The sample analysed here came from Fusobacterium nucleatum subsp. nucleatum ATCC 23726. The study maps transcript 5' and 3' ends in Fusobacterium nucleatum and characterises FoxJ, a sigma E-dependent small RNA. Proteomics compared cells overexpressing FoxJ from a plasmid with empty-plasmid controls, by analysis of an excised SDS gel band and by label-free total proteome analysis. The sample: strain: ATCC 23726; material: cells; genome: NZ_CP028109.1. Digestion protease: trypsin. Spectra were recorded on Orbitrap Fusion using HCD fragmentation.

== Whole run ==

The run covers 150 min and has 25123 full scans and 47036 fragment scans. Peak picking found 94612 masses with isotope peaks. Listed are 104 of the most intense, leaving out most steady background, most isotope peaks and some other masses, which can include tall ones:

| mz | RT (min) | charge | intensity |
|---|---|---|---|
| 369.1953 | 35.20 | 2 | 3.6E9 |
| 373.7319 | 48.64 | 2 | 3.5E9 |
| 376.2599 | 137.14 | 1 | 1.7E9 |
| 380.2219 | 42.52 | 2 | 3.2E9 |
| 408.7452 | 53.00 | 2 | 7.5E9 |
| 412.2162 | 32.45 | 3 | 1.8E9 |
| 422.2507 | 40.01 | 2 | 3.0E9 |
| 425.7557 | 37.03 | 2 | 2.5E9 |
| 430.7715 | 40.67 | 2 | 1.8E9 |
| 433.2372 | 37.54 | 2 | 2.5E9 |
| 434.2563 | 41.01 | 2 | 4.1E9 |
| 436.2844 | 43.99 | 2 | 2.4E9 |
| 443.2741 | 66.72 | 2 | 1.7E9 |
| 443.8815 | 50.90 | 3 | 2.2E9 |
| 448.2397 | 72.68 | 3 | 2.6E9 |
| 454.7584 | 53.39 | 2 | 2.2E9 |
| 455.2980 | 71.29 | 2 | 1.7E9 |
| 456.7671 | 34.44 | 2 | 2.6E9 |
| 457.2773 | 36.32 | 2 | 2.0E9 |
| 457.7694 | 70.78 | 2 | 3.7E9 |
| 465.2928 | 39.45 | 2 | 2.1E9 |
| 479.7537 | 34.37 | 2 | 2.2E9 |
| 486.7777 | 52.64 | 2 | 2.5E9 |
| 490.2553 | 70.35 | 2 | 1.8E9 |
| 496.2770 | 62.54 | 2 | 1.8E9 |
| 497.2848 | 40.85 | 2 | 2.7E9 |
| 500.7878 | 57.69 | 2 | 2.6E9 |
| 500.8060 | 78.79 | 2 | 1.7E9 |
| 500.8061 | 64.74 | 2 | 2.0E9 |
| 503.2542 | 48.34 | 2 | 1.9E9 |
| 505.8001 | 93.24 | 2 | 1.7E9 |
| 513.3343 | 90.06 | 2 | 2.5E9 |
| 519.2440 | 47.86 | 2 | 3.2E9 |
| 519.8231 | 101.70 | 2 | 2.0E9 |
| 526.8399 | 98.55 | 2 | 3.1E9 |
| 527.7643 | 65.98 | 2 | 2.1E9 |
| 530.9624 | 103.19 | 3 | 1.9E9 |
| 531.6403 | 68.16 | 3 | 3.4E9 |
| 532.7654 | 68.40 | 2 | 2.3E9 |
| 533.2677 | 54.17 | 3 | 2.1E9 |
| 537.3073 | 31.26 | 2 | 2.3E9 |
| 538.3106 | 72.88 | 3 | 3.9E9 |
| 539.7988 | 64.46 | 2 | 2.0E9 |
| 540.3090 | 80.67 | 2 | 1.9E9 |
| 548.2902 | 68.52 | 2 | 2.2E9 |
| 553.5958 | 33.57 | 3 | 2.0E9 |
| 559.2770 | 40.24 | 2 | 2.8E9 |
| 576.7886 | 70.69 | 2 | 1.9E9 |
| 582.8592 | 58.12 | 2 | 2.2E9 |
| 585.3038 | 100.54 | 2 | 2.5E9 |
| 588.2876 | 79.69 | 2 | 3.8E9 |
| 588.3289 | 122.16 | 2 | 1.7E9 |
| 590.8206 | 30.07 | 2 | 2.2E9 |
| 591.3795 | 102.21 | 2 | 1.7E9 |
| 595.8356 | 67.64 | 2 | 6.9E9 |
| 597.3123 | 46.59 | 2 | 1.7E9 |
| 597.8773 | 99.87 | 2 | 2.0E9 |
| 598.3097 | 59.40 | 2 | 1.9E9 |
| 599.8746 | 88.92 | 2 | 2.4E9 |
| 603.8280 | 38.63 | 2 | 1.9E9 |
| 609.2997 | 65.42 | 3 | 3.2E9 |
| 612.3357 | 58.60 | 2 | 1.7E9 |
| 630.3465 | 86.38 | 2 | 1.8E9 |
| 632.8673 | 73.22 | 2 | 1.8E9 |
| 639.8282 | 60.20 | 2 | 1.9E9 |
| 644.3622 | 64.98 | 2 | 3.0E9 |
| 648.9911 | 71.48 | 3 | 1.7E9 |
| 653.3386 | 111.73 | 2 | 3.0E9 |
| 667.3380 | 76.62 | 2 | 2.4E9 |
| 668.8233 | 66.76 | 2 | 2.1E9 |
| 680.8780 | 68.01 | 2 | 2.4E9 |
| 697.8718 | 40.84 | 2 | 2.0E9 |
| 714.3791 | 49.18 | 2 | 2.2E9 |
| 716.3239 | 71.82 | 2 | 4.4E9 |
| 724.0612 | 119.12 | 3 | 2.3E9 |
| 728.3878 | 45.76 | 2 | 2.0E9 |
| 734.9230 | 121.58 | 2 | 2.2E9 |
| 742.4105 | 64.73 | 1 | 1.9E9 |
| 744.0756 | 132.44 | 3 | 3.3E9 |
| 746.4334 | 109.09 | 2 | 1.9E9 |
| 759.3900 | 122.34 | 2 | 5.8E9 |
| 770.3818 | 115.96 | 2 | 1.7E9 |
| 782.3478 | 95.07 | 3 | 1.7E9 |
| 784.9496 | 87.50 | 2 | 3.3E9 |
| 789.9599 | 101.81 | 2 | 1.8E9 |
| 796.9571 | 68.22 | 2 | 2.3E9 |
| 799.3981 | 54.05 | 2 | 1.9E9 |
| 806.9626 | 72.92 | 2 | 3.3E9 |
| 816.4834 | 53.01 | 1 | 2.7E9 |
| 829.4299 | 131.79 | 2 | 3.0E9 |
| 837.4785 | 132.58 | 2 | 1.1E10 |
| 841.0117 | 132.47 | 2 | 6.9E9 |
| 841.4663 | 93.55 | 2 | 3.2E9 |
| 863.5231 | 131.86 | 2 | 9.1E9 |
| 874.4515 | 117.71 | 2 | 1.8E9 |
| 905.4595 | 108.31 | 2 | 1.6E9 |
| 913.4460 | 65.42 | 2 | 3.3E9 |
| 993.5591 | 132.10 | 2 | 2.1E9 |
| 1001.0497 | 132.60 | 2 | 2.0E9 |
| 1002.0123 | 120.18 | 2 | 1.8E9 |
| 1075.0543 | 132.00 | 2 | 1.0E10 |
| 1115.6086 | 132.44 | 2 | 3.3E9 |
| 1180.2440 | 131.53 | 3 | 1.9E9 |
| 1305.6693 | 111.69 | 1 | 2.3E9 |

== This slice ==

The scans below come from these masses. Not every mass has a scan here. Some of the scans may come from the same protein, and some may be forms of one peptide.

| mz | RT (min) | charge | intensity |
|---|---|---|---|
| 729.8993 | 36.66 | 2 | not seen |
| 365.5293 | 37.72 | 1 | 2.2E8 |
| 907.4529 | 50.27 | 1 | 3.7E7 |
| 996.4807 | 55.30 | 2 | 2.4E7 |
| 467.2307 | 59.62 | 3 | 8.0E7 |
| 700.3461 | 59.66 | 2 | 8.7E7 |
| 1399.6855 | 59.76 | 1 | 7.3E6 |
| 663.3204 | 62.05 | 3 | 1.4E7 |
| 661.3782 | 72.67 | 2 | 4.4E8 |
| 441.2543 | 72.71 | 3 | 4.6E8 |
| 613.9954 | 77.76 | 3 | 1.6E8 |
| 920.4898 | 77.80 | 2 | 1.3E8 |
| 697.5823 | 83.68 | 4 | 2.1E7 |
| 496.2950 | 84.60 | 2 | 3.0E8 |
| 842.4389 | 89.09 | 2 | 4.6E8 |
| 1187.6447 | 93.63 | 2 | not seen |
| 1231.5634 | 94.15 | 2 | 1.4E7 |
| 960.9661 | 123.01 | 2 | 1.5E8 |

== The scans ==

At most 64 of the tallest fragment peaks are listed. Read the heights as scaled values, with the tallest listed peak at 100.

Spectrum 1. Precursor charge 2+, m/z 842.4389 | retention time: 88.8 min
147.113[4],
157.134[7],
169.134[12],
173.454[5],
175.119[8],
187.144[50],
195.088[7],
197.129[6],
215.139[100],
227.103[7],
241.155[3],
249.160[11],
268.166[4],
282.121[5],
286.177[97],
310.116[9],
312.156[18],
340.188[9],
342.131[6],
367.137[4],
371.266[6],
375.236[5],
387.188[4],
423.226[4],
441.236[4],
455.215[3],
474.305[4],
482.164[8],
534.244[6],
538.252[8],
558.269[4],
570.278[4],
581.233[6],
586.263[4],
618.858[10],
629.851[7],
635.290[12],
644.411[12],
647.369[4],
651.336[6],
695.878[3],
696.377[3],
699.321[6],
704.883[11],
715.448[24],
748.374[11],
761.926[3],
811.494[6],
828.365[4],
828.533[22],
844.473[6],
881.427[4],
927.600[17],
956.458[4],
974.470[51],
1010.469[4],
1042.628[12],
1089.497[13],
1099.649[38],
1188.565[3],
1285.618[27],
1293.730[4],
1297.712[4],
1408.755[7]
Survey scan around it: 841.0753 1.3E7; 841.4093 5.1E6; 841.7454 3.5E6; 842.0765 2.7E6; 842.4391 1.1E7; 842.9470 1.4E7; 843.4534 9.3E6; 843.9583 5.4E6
Identified fragments: y1+ +K (147.11); y4+ +EEE (534.24); y5+ +T (635.29); y6+ +L (748.37); y8+ +PE (974.47); y9+ +D (1089.50); y10+ +V (1188.57); y11+ +P (1285.62); b2+ +TL (215.14); b3+ +A (286.18); y3-H2O+ (387.19); y8-H2O+ (956.46); b2-H2O+ (197.13); b3-H2O+ (268.17); a2+ (187.14); internal PE (227.10); internal PVD (312.16); internal PEL (340.19); internal DPE (342.13); internal PELT (441.24); internal DPEL (455.22); internal PVDPE (538.25); internal PELTE (570.28); internal PVDPEL (651.34); internal PELTEE (699.32)
Peptide matches:
  TLAIPVDPELTEEEK (high)
Source protein: DegT/DnrJ/EryC1/StrS aminotransferase family protein (degT, D5RFH1)

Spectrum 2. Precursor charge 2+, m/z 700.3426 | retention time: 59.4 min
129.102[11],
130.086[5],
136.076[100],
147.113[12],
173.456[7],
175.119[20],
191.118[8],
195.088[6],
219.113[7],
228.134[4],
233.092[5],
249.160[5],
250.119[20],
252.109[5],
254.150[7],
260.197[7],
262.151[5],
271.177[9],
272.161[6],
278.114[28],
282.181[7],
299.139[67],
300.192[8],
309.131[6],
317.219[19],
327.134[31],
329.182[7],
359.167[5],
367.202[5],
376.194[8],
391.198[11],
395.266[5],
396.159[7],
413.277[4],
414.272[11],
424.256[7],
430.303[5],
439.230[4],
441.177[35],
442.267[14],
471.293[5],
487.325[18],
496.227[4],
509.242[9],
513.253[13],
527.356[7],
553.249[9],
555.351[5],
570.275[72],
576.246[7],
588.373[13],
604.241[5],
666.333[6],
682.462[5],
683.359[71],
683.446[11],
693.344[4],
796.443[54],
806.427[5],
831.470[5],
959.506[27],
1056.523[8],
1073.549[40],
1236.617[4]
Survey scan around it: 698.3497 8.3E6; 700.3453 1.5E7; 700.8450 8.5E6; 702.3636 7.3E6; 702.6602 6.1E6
Identified fragments: y1+ +R (175.12); y2+ +S (262.15); y3+ +N (376.19); y4+ +H (513.25); y5+ +G (570.28); y6+ +I (683.36); y7+ +L (796.44); y8+ +Y (959.51); y9+ +N (1073.55); y10+ +Y (1236.62); b2+ +YY (327.13); b3+ +N (441.18); b4+ +Y (604.24); y3-NH3+ (359.17); y4-NH3+ (496.23); y5-NH3+ (553.25); y6-NH3+ (666.33); y9-NH3+ (1056.52); a2+ (299.14); a4+ (576.25); internal GH (195.09); internal YN-CO (250.12); internal HN (252.11); internal YN (278.11); internal GHN (309.13); internal NYL (391.20); Imm-Y (136.08)
Peptide matches:
  YYNYLIGHNSR (high)
Source protein: DegT/DnrJ/EryC1/StrS aminotransferase family protein (degT, D5RFH1)

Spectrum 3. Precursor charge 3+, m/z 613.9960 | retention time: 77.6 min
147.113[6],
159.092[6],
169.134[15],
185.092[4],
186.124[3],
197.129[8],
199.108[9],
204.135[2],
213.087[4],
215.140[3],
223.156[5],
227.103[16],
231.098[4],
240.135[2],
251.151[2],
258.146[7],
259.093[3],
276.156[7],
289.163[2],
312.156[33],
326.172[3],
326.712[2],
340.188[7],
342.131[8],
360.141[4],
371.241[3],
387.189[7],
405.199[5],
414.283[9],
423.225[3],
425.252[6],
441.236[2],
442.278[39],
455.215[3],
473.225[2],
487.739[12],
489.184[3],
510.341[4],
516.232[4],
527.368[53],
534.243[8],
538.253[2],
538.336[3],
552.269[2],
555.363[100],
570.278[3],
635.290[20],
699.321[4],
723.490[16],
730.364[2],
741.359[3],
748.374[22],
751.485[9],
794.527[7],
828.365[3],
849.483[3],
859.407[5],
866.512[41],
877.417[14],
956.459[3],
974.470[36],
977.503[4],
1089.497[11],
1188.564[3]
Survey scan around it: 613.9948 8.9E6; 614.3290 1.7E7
Compared with scan 1, the neutral mass is about 156.10 Da heavier. Recurring here: that scan's y1+, y4+, y5+, y6+, y8+, y9+ and y10+. Moved by the same mass: that scan's b2+ to 371.24 (b3+ here), b3+ to 442.28 (b4+ here).
Identified fragments: y1+ +K (147.11); y2+ +E (276.16); y3+ +E (405.20); y4+ +E (534.24); y5+ +T (635.29); y6+ +L (748.37); y7+ +E (877.42); y8+ +P (974.47); y8++ (487.74); y9+ +D (1089.50); y10+ +V (1188.56); b3+ +RTL (371.24); b3++ (186.12); b4+ +A (442.28); b5+ +I (555.36); b6++ +P (326.71); b7+ +V (751.49); b8+ +D (866.51); y2-H2O+ (258.15); y3-H2O+ (387.19); y4-H2O+ (516.23); y6-H2O+ (730.36); y7-H2O+ (859.41); y8-H2O+ (956.46); b4-NH3+ (425.25); b5-NH3+ (538.34); b8-NH3+ (849.48); a4+ (414.28); a5+ (527.37); a7+ (723.49); internal PV-CO (169.13); internal DP-CO (185.09); internal PV (197.13); internal PE-CO (199.11); internal DP (213.09); internal TL (215.14); internal PE (227.10); internal TE (231.10); internal EE (259.09); internal PVD (312.16); internal PEL (340.19); internal DPE (342.13); internal TEE (360.14); internal PELT (441.24); internal DPEL (455.22); internal ELTE (473.23); internal TEEE (489.18); internal PVDPE (538.25); internal PELTE (570.28); internal PELTEE (699.32)
Peptide matches:
  RTLAIPVDPELTEEEK (high)
Source protein: DegT/DnrJ/EryC1/StrS aminotransferase family protein (degT, D5RFH1)

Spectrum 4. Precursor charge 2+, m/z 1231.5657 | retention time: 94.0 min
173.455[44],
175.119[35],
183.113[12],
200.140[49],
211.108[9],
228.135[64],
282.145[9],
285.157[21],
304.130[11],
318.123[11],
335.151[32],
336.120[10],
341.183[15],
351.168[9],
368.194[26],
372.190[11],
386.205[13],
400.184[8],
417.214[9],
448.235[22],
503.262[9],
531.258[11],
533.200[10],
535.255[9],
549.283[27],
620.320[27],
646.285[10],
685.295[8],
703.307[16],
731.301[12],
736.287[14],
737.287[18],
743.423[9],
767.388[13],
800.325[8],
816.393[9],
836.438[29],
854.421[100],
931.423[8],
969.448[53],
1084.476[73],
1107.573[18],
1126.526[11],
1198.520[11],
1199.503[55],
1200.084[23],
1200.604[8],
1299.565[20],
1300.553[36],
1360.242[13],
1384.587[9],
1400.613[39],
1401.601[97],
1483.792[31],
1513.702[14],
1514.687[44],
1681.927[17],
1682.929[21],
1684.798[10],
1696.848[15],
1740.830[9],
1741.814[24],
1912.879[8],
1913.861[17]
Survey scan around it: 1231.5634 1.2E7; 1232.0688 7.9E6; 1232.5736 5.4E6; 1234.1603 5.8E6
Identified fragments: y1+ +R (175.12); y2+ +C(+57.02) (335.15); y3+ +I (448.24); y4+ +T (549.28); y5+ +A (620.32); y6+ +F (767.39); y7+ +S (854.42); y8+ +D (969.45); y9+ +D (1084.48); y10+ +N(+0.98) (1199.50); y11+ +T (1300.55); y12+ +T (1401.60); y13+ +I (1514.69); y15+ +GL (1684.80); y16+ +G (1741.81); b2+ +NL (228.14); b3+ +G (285.16); b4+ +T (386.21); b19+ (1913.86); y2-NH3+ (318.12); b2-NH3+ (211.11); b4-H2O+ (368.19); b5-H2O+ (531.26); b7-H2O+ (703.31); b10-NH3+ (931.42); a2+ (200.14); internal YGD (336.12)
Peptide matches:
  NLGTYGDGGLITTN(+0.98)DDSFATIC(+57.02)R (fairly high)
Source protein: DegT/DnrJ/EryC1/StrS aminotransferase family protein (degT, D5RFH1)

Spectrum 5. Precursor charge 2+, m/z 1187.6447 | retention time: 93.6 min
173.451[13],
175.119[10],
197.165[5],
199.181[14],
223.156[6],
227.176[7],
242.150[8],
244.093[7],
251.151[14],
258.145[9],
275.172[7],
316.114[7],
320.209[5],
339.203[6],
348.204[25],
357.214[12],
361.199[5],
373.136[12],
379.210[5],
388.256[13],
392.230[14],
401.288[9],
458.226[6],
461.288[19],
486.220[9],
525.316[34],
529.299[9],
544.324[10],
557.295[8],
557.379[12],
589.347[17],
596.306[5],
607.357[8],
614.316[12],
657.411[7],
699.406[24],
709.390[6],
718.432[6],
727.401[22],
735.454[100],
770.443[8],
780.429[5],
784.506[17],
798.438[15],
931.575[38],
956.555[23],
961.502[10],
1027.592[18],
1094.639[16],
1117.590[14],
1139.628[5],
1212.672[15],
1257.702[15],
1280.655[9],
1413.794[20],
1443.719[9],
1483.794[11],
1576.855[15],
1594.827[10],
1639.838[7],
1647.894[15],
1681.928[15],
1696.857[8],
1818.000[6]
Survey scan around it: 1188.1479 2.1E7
Identified fragments: y2+ +QK (275.17); y3+ +L (388.26); y4+ +H (525.32); y6+ +PL (735.45); y8+ +PV (931.58); y9+ +Y (1094.64); y10+ +Y (1257.70); y12+ +GV (1413.79); y13+ +Y (1576.86); y14+ +A (1647.89); y16+ +GI (1818.00); b3+ +KLD (357.21); b5+ +EA (557.30); b6+ +G (614.32); b7+ +I (727.40); b8+ +A (798.44); b9+ +Y (961.50); b11+ +GV (1117.59); b12+ +Y (1280.66); b13+ +Y (1443.72); b15+ +PV (1639.84); y2-NH3+ (258.15); y6-NH3+ (718.43); b3-H2O+ (339.20); b6-H2O+ (596.31); b7-H2O+ (709.39); b8-H2O+ (780.43); a5+ (529.30); a7+ (699.41); a8+ (770.44); internal LH-CO (223.16); internal LQ (242.15); internal LH (251.15); internal DEA (316.11); internal PLH (348.20); internal DEAG (373.14); internal HLQ (379.21); internal PLHL (461.29); internal PVPLH (544.32); internal PLHLQ (589.35); internal PVPLHL (657.41)
Peptide matches:
  KLDEAGIAYGVYYPVPLHLQK (high)
Source protein: DegT/DnrJ/EryC1/StrS aminotransferase family protein (degT, D5RFH1)

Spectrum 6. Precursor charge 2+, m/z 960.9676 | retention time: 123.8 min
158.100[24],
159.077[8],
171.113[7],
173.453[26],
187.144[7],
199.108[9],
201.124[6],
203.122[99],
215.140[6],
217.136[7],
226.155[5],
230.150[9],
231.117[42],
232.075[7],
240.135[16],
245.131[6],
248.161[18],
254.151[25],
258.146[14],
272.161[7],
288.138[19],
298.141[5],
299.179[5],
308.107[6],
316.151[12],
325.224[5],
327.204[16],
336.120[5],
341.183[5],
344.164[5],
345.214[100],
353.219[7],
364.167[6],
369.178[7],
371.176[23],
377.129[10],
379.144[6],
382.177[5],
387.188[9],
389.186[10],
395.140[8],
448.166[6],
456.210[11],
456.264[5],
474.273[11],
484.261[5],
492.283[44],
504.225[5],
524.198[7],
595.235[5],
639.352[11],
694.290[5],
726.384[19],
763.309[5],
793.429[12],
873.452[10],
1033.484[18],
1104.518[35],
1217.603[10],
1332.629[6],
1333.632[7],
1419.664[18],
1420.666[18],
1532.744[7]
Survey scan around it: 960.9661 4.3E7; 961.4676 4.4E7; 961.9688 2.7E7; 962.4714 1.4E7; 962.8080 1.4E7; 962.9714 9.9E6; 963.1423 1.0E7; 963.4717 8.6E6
Identified fragments: y2+ +TK (248.16); y3+ +P (345.21); y4+ +F (492.28); y5+ +F (639.35); y6+ +S (726.38); y7+ +F (873.45); y8+ +C(+57.02) (1033.48); y9+ +A (1104.52); y10+ +I (1217.60); y11+ +D (1332.63); y12+ +S (1419.66); y13+ +L (1532.74); b2+ +MV (231.12); b3+ +G (288.14); b4+ +T (389.19); y2-H2O+ (230.15); y3-H2O+ (327.20); y4-H2O+ (474.27); b4-H2O+ (371.18); b5-H2O+ (484.26); a2+ (203.12); internal GT (159.08); internal PT-CO (171.11); internal TL-CO (187.14); internal PT (199.11); internal LS (201.12); internal TL (215.14); internal FP-CO (217.14); internal AC(+57.02) (232.08); internal VGT-H2O (240.14); internal FP (245.13); internal GTL-H2O (254.15); internal VGT (258.15); internal GTL (272.16); internal LSD-H2O (298.14); internal C(+57.02)F (308.11); internal LSD (316.15); internal FSF-H2O (364.17); internal C(+57.02)FS-H2O (377.13); internal AC(+57.02)F (379.14); internal FSF (382.18); internal SDIA (387.19); internal C(+57.02)FS (395.14); y11+ M+1 (1333.63); y12+ M+1 (1420.67)
Peptide matches:
  MVGTLSDIAC(+57.02)FSFFPTK (high)
Source protein: DegT/DnrJ/EryC1/StrS aminotransferase family protein (degT, D5RFH1)

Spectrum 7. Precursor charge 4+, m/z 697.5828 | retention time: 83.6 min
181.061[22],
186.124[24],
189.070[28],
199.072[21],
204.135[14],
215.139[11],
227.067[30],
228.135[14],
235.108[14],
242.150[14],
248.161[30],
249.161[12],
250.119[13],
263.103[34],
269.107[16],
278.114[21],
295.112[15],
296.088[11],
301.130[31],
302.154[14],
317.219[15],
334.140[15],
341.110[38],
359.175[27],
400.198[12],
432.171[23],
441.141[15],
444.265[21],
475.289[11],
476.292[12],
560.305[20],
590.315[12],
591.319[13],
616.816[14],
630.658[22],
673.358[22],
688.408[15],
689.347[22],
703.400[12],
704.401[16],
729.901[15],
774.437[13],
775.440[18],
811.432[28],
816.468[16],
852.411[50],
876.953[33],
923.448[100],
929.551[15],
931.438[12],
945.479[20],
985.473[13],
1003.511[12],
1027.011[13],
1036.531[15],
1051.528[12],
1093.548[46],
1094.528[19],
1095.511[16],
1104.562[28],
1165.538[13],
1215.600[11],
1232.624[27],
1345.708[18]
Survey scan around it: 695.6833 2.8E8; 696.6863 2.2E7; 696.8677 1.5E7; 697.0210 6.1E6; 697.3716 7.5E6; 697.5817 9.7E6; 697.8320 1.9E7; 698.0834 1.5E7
Identified fragments: y2+ +TK (248.16); y8+ (1003.51); y9+ +T (1104.56); y10+ +Q (1232.62); y10++ (616.82); y11+ +I (1345.71); y11++ (673.36); y12++ +I (729.90); y13++ +Y (811.43); y14++ +M (876.95); y15++ +H (945.48); y15+++ (630.66); y16++ +Y (1027.01); y10-NH3+ (1215.60); b2-H2O+ (227.07); b3-H2O+ (341.11); internal VYH (400.20); internal YHM (432.17)
Peptide matches:
  EDNYNVYHMYIIQTENRNELTK (fairly high)
Source protein: DegT/DnrJ/EryC1/StrS aminotransferase family protein (degT, D5RFH1)

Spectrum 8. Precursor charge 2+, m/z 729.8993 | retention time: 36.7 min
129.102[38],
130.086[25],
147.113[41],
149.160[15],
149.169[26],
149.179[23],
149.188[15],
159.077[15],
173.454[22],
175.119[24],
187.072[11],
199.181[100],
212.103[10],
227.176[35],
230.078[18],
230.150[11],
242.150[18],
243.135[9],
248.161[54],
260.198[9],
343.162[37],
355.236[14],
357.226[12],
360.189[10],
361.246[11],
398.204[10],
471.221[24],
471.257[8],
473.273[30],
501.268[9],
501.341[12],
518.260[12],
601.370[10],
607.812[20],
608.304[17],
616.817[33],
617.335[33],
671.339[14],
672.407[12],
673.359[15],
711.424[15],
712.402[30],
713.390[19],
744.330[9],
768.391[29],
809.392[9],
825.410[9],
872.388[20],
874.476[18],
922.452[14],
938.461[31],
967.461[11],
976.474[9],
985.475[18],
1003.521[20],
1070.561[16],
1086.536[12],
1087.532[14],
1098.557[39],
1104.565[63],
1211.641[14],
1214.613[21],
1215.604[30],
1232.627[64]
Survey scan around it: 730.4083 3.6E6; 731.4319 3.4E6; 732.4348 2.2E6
Relative to scan 7, this peptide measures about 1328.52 Da lighter. The peaks in common include that scan's y2+, y8+, y9+, y10+, y10++ and y11++.
Identified fragments: y1+ +K (147.11); y2+ +T (248.16); y3+ +L (361.25); y7+ (874.48); y8+ +E (1003.52); y9+ +T (1104.57); y10+ +Q (1232.63); y10++ (616.82); y11++ +I (673.36); b2+ +II (227.18); b3+ +Q (355.24); b9+ (1098.56); b10+ +L (1211.64); y1-H2O+ (129.10); y1-NH3+ (130.09); y2-H2O+ (230.15); y9-NH3+ (1087.53); y10-H2O+ (1214.61); y10-NH3+ (1215.60); y10-H2O++ (607.81); y10-NH3++ (608.30); a2+ (199.18); a9+ (1070.56); internal IQ (242.15); internal EL (243.14)
Peptide matches:
  IIQTENRNELTK (high)
Source protein: DegT/DnrJ/EryC1/StrS aminotransferase family protein (degT, D5RFH1)

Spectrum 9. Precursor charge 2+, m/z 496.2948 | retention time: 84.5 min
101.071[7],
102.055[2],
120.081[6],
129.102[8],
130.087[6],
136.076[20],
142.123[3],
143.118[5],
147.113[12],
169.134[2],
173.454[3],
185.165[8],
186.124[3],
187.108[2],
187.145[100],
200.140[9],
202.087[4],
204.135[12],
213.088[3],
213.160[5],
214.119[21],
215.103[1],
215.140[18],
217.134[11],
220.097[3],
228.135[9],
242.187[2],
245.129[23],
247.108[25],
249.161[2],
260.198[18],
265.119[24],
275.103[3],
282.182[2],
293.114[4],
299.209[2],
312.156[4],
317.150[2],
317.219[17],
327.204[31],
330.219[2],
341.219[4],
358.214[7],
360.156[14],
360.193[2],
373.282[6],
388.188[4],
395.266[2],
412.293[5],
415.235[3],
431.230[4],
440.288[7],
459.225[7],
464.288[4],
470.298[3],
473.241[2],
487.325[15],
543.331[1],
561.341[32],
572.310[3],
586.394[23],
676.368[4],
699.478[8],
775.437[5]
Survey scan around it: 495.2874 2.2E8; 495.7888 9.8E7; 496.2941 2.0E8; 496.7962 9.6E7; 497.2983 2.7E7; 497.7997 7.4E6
Identified fragments: y1+ +K (147.11); y2+ +L (260.20); y3+ +I (373.28); y4+ +N (487.33); y5+ +V (586.39); y6+ +I (699.48); b2+ +EY (293.11); y1-H2O+ (129.10); y1-NH3+ (130.09); y2-H2O+ (242.19); y4-NH3+ (470.30); b2-H2O+ (275.10); b3-H2O+ (388.19); a1+ (102.06); a2+ (265.12); internal IVN (327.20); internal NIL (341.22); internal IVNI (440.29); Imm-Y (136.08)
Peptide matches:
  EYIVNILK (high)
Source protein: DegT/DnrJ/EryC1/StrS aminotransferase family protein (degT, D5RFH1)
Apparently also in the isolation window: TLVDPFIGK (2+, m/z 495.29): y2+ (204.14); b2+ (215.14); y3+ (317.22); y4+ (464.29); y5+ (561.34); y6+ (676.37); y7+ (775.44)

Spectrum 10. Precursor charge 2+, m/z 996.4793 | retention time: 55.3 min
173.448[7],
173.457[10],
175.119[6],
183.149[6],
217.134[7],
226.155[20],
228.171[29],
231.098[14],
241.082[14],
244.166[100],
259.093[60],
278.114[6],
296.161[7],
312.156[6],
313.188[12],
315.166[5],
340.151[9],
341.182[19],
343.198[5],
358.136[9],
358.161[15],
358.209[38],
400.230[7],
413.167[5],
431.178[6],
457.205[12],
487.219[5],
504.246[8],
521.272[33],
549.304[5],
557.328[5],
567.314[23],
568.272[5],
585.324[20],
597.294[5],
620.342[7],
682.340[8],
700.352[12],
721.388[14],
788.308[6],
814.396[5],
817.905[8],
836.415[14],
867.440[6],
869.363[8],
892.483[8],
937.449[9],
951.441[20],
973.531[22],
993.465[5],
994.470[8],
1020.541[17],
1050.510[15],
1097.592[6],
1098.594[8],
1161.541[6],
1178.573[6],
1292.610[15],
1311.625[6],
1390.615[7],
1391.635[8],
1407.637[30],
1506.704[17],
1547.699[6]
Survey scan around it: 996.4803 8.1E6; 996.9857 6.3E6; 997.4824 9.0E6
Identified fragments: y2+ +PK (244.17); y3+ +N (358.21); y4+ +Y (521.27); y5+ +V (620.34); y6+ +T (721.39); y7+ +D (836.42); y8+ +D (951.44); y9+ +V (1050.51); y10+ +Q (1178.57); y11+ +N (1292.61); y12+ +D (1407.64); y13+ +V (1506.70); y14++ +K (817.91); y15++ +V (867.44); b2+ +EE (259.09); b3+ +V (358.16); b5+ +KV (585.32); b6+ +D (700.35); b7+ +N (814.40); y2-H2O+ (226.16); y3-NH3+ (341.18); y4-NH3+ (504.25); y10-NH3+ (1161.54); y12-NH3+ (1390.62); b2-H2O+ (241.08); b3-H2O+ (340.15); b5-H2O+ (567.31); b6-H2O+ (682.34); a2+ (231.10); a5+ (557.33); internal VK (228.17); internal YN (278.11); internal KVD (343.20); internal DNQ (358.14); internal VDDT (431.18); internal VDNQ (457.21)
Peptide matches:
  EEVKVDNQVDDTVYNPK (high)
Source protein: DegT/DnrJ/EryC1/StrS aminotransferase family protein (degT, D5RFH1)

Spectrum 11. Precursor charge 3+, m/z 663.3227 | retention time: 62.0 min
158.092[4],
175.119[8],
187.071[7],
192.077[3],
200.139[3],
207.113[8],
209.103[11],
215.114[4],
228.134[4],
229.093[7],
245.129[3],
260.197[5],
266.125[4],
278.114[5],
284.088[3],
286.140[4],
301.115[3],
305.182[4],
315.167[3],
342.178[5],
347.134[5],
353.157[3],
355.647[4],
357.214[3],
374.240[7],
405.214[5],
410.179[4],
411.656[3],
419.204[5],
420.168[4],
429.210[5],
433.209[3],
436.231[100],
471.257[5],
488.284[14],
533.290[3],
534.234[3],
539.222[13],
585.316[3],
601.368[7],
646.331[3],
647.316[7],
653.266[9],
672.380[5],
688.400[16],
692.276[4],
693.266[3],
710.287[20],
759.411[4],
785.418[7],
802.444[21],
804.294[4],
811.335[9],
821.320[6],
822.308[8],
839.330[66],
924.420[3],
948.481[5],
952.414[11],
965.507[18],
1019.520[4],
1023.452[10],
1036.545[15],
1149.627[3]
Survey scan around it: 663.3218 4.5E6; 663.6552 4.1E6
Identified fragments: y2+ +IK (260.20); y3+ +N (374.24); y4+ +N (488.28); y5+ +L (601.37); y6+ +S (688.40); y7+ +N (802.44); y8+ +Y (965.51); y9+ +A (1036.55); y10+ +I (1149.63); b2+ +AH (209.10); b3+ +G (266.13); b4+ +S (353.16); b5+ +G (410.18); b6+ +E (539.22); b7+ +N (653.27); b8+ +G (710.29); b8++ (355.65); b9+ +E (839.33); b9++ (420.17); b10+ +I (952.41); b11+ +A (1023.45); y3-NH3+ (357.21); y4-NH3+ (471.26); y7-NH3+ (785.42); y8-NH3+ (948.48); y9-NH3+ (1019.52); b8-H2O+ (692.28); b8-NH3+ (693.27); b8-NH3++ (347.13); b9-H2O+ (821.32); b9-NH3+ (822.31); b9-NH3++ (411.66); a9+ (811.34); a10+ (924.42); internal GE (187.07); internal LN-CO (200.14); internal LN (228.13); internal NN (229.09); internal YN (278.11); internal GEN (301.12); internal NSL (315.17); internal LNN (342.18); internal NSLN (429.21)
Peptide matches:
  AHGSGENGEIAYNSLNNIK (high)
Source protein: DegT/DnrJ/EryC1/StrS aminotransferase family protein (degT, D5RFH1)

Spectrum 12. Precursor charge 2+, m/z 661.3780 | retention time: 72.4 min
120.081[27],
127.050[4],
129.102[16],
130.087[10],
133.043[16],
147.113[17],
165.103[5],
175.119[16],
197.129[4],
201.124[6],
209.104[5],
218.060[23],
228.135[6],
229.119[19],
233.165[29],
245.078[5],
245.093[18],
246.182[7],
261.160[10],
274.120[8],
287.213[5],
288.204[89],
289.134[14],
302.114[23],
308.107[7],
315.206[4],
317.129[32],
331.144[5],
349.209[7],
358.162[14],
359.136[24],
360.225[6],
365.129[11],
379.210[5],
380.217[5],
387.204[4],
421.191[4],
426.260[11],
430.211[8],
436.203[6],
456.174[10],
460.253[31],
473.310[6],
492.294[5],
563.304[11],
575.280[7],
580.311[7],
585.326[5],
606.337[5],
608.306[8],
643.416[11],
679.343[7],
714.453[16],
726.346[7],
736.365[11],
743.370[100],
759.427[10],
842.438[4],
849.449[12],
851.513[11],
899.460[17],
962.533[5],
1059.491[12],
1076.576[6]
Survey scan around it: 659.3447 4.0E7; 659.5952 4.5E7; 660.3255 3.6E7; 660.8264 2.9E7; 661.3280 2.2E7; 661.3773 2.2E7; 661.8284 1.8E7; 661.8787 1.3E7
Identified fragments: y1+ +K (147.11); y2+ +V (246.18); y3+ +N (360.23); y4+ +L (473.31); y6+ +GI (643.42); y7+ +A (714.45); y8+ +H (851.51); y8++ (426.26); b2+ +LD (229.12); b3+ +E (358.16); b5+ +LH (608.31); b6+ +A (679.34); b7+ +G (736.37); b8+ +I (849.45); b9+ +L (962.53); b10+ +N (1076.58); y1-H2O+ (129.10); y1-NH3+ (130.09); a2+ (201.12); a5+ (580.31); internal LHAG (379.21)
Peptide matches:
  LDELHAGILNVK (high)
Source protein: DegT/DnrJ/EryC1/StrS aminotransferase family protein (degT, D5RFH1)
Apparently also in the isolation window: LFC(+57.02)GVPADGDLR (2+, m/z 660.33): y1+ (175.12); b2+ (261.16); y2+ (288.20); b3+ (421.19); y4+ (460.25); y5+ (575.28); y7+ (743.37); y8+ (842.44); y9+ (899.46); y10+ (1059.49)

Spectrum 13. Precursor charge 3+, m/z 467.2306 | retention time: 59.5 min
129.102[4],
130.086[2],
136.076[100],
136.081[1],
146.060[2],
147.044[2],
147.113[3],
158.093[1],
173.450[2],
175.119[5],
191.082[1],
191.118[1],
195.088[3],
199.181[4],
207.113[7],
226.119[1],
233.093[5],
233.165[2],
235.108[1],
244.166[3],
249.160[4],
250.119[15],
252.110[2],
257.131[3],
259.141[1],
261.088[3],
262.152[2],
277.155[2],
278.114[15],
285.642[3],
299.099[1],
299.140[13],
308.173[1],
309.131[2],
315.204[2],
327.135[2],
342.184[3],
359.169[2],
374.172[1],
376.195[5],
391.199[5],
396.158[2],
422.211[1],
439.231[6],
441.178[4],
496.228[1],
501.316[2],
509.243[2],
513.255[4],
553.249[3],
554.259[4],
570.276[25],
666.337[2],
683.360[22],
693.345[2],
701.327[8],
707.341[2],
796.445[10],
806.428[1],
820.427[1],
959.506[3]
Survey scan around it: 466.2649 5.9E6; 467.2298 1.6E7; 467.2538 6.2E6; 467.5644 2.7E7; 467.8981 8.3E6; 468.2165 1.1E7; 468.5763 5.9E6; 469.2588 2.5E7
Same neutral mass as scan 2, at another charge and at about the same time. Recurring here: that scan's y1+, y2+, y3+, y4+, y5+, y6+, y7+ and y8+.
Identified fragments: y1+ +R (175.12); y2+ +S (262.15); y3+ +N (376.20); y4+ +H (513.26); y4++ (257.13); y5+ +G (570.28); y5++ (285.64); y6+ +I (683.36); y6++ (342.18); y7+ +L (796.45); y8+ +Y (959.51); b2+ +YY (327.14); b3+ +N (441.18); y1-NH3+ (158.09); y3-NH3+ (359.17); y4-NH3+ (496.23); y5-NH3+ (553.25); y6-NH3+ (666.34); a2+ (299.14); internal GH (195.09); internal YL-CO (249.16); internal YN-CO (250.12); internal HN (252.11); internal YL (277.16); internal YN (278.11); internal IGH (308.17); internal GHN (309.13); internal NYL (391.20); internal YNYL (554.26); Imm-Y (136.08)
Peptide matches:
  YYNYLIGHNSR (high)
Source protein: DegT/DnrJ/EryC1/StrS aminotransferase family protein (degT, D5RFH1)

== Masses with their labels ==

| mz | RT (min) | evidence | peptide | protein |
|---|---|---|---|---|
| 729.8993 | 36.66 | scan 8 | IIQTENRNELTK | degT |
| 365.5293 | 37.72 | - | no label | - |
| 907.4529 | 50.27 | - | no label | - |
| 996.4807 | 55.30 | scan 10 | EEVKVDNQVDDTVYNPK | degT |
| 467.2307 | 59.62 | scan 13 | YYNYLIGHNSR | degT |
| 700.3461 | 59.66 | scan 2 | YYNYLIGHNSR | degT |
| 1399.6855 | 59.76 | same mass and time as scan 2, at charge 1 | YYNYLIGHNSR | degT |
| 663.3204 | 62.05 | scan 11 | AHGSGENGEIAYNSLNNIK | degT |
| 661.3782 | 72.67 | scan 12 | LDELHAGILNVK | degT |
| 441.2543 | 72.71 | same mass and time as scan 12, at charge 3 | LDELHAGILNVK | degT |
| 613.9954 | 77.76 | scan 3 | RTLAIPVDPELTEEEK | degT |
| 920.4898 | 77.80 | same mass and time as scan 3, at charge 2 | RTLAIPVDPELTEEEK | degT |
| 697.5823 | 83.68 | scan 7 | EDNYNVYHMYIIQTENRNELTK | degT |
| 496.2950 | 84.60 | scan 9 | EYIVNILK | degT |
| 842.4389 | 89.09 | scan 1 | TLAIPVDPELTEEEK | degT |
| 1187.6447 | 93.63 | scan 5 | KLDEAGIAYGVYYPVPLHLQK | degT |
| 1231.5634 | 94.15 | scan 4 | NLGTYGDGGLITTN(+0.98)DDSFATIC(+57.02)R | degT |
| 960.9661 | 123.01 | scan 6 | MVGTLSDIAC(+57.02)FSFFPTK | degT |

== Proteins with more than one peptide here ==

- Scans 1, 2, 3, 4, 5, 6, 7, 8, 9, 10, 11, 12 and 13: 12 peptides of DegT/DnrJ/EryC1/StrS aminotransferase family protein (degT, D5RFH1). These scans cover residues 177-216, 220-255, 257-279, 313-355 and 376-399 of its 402 residues.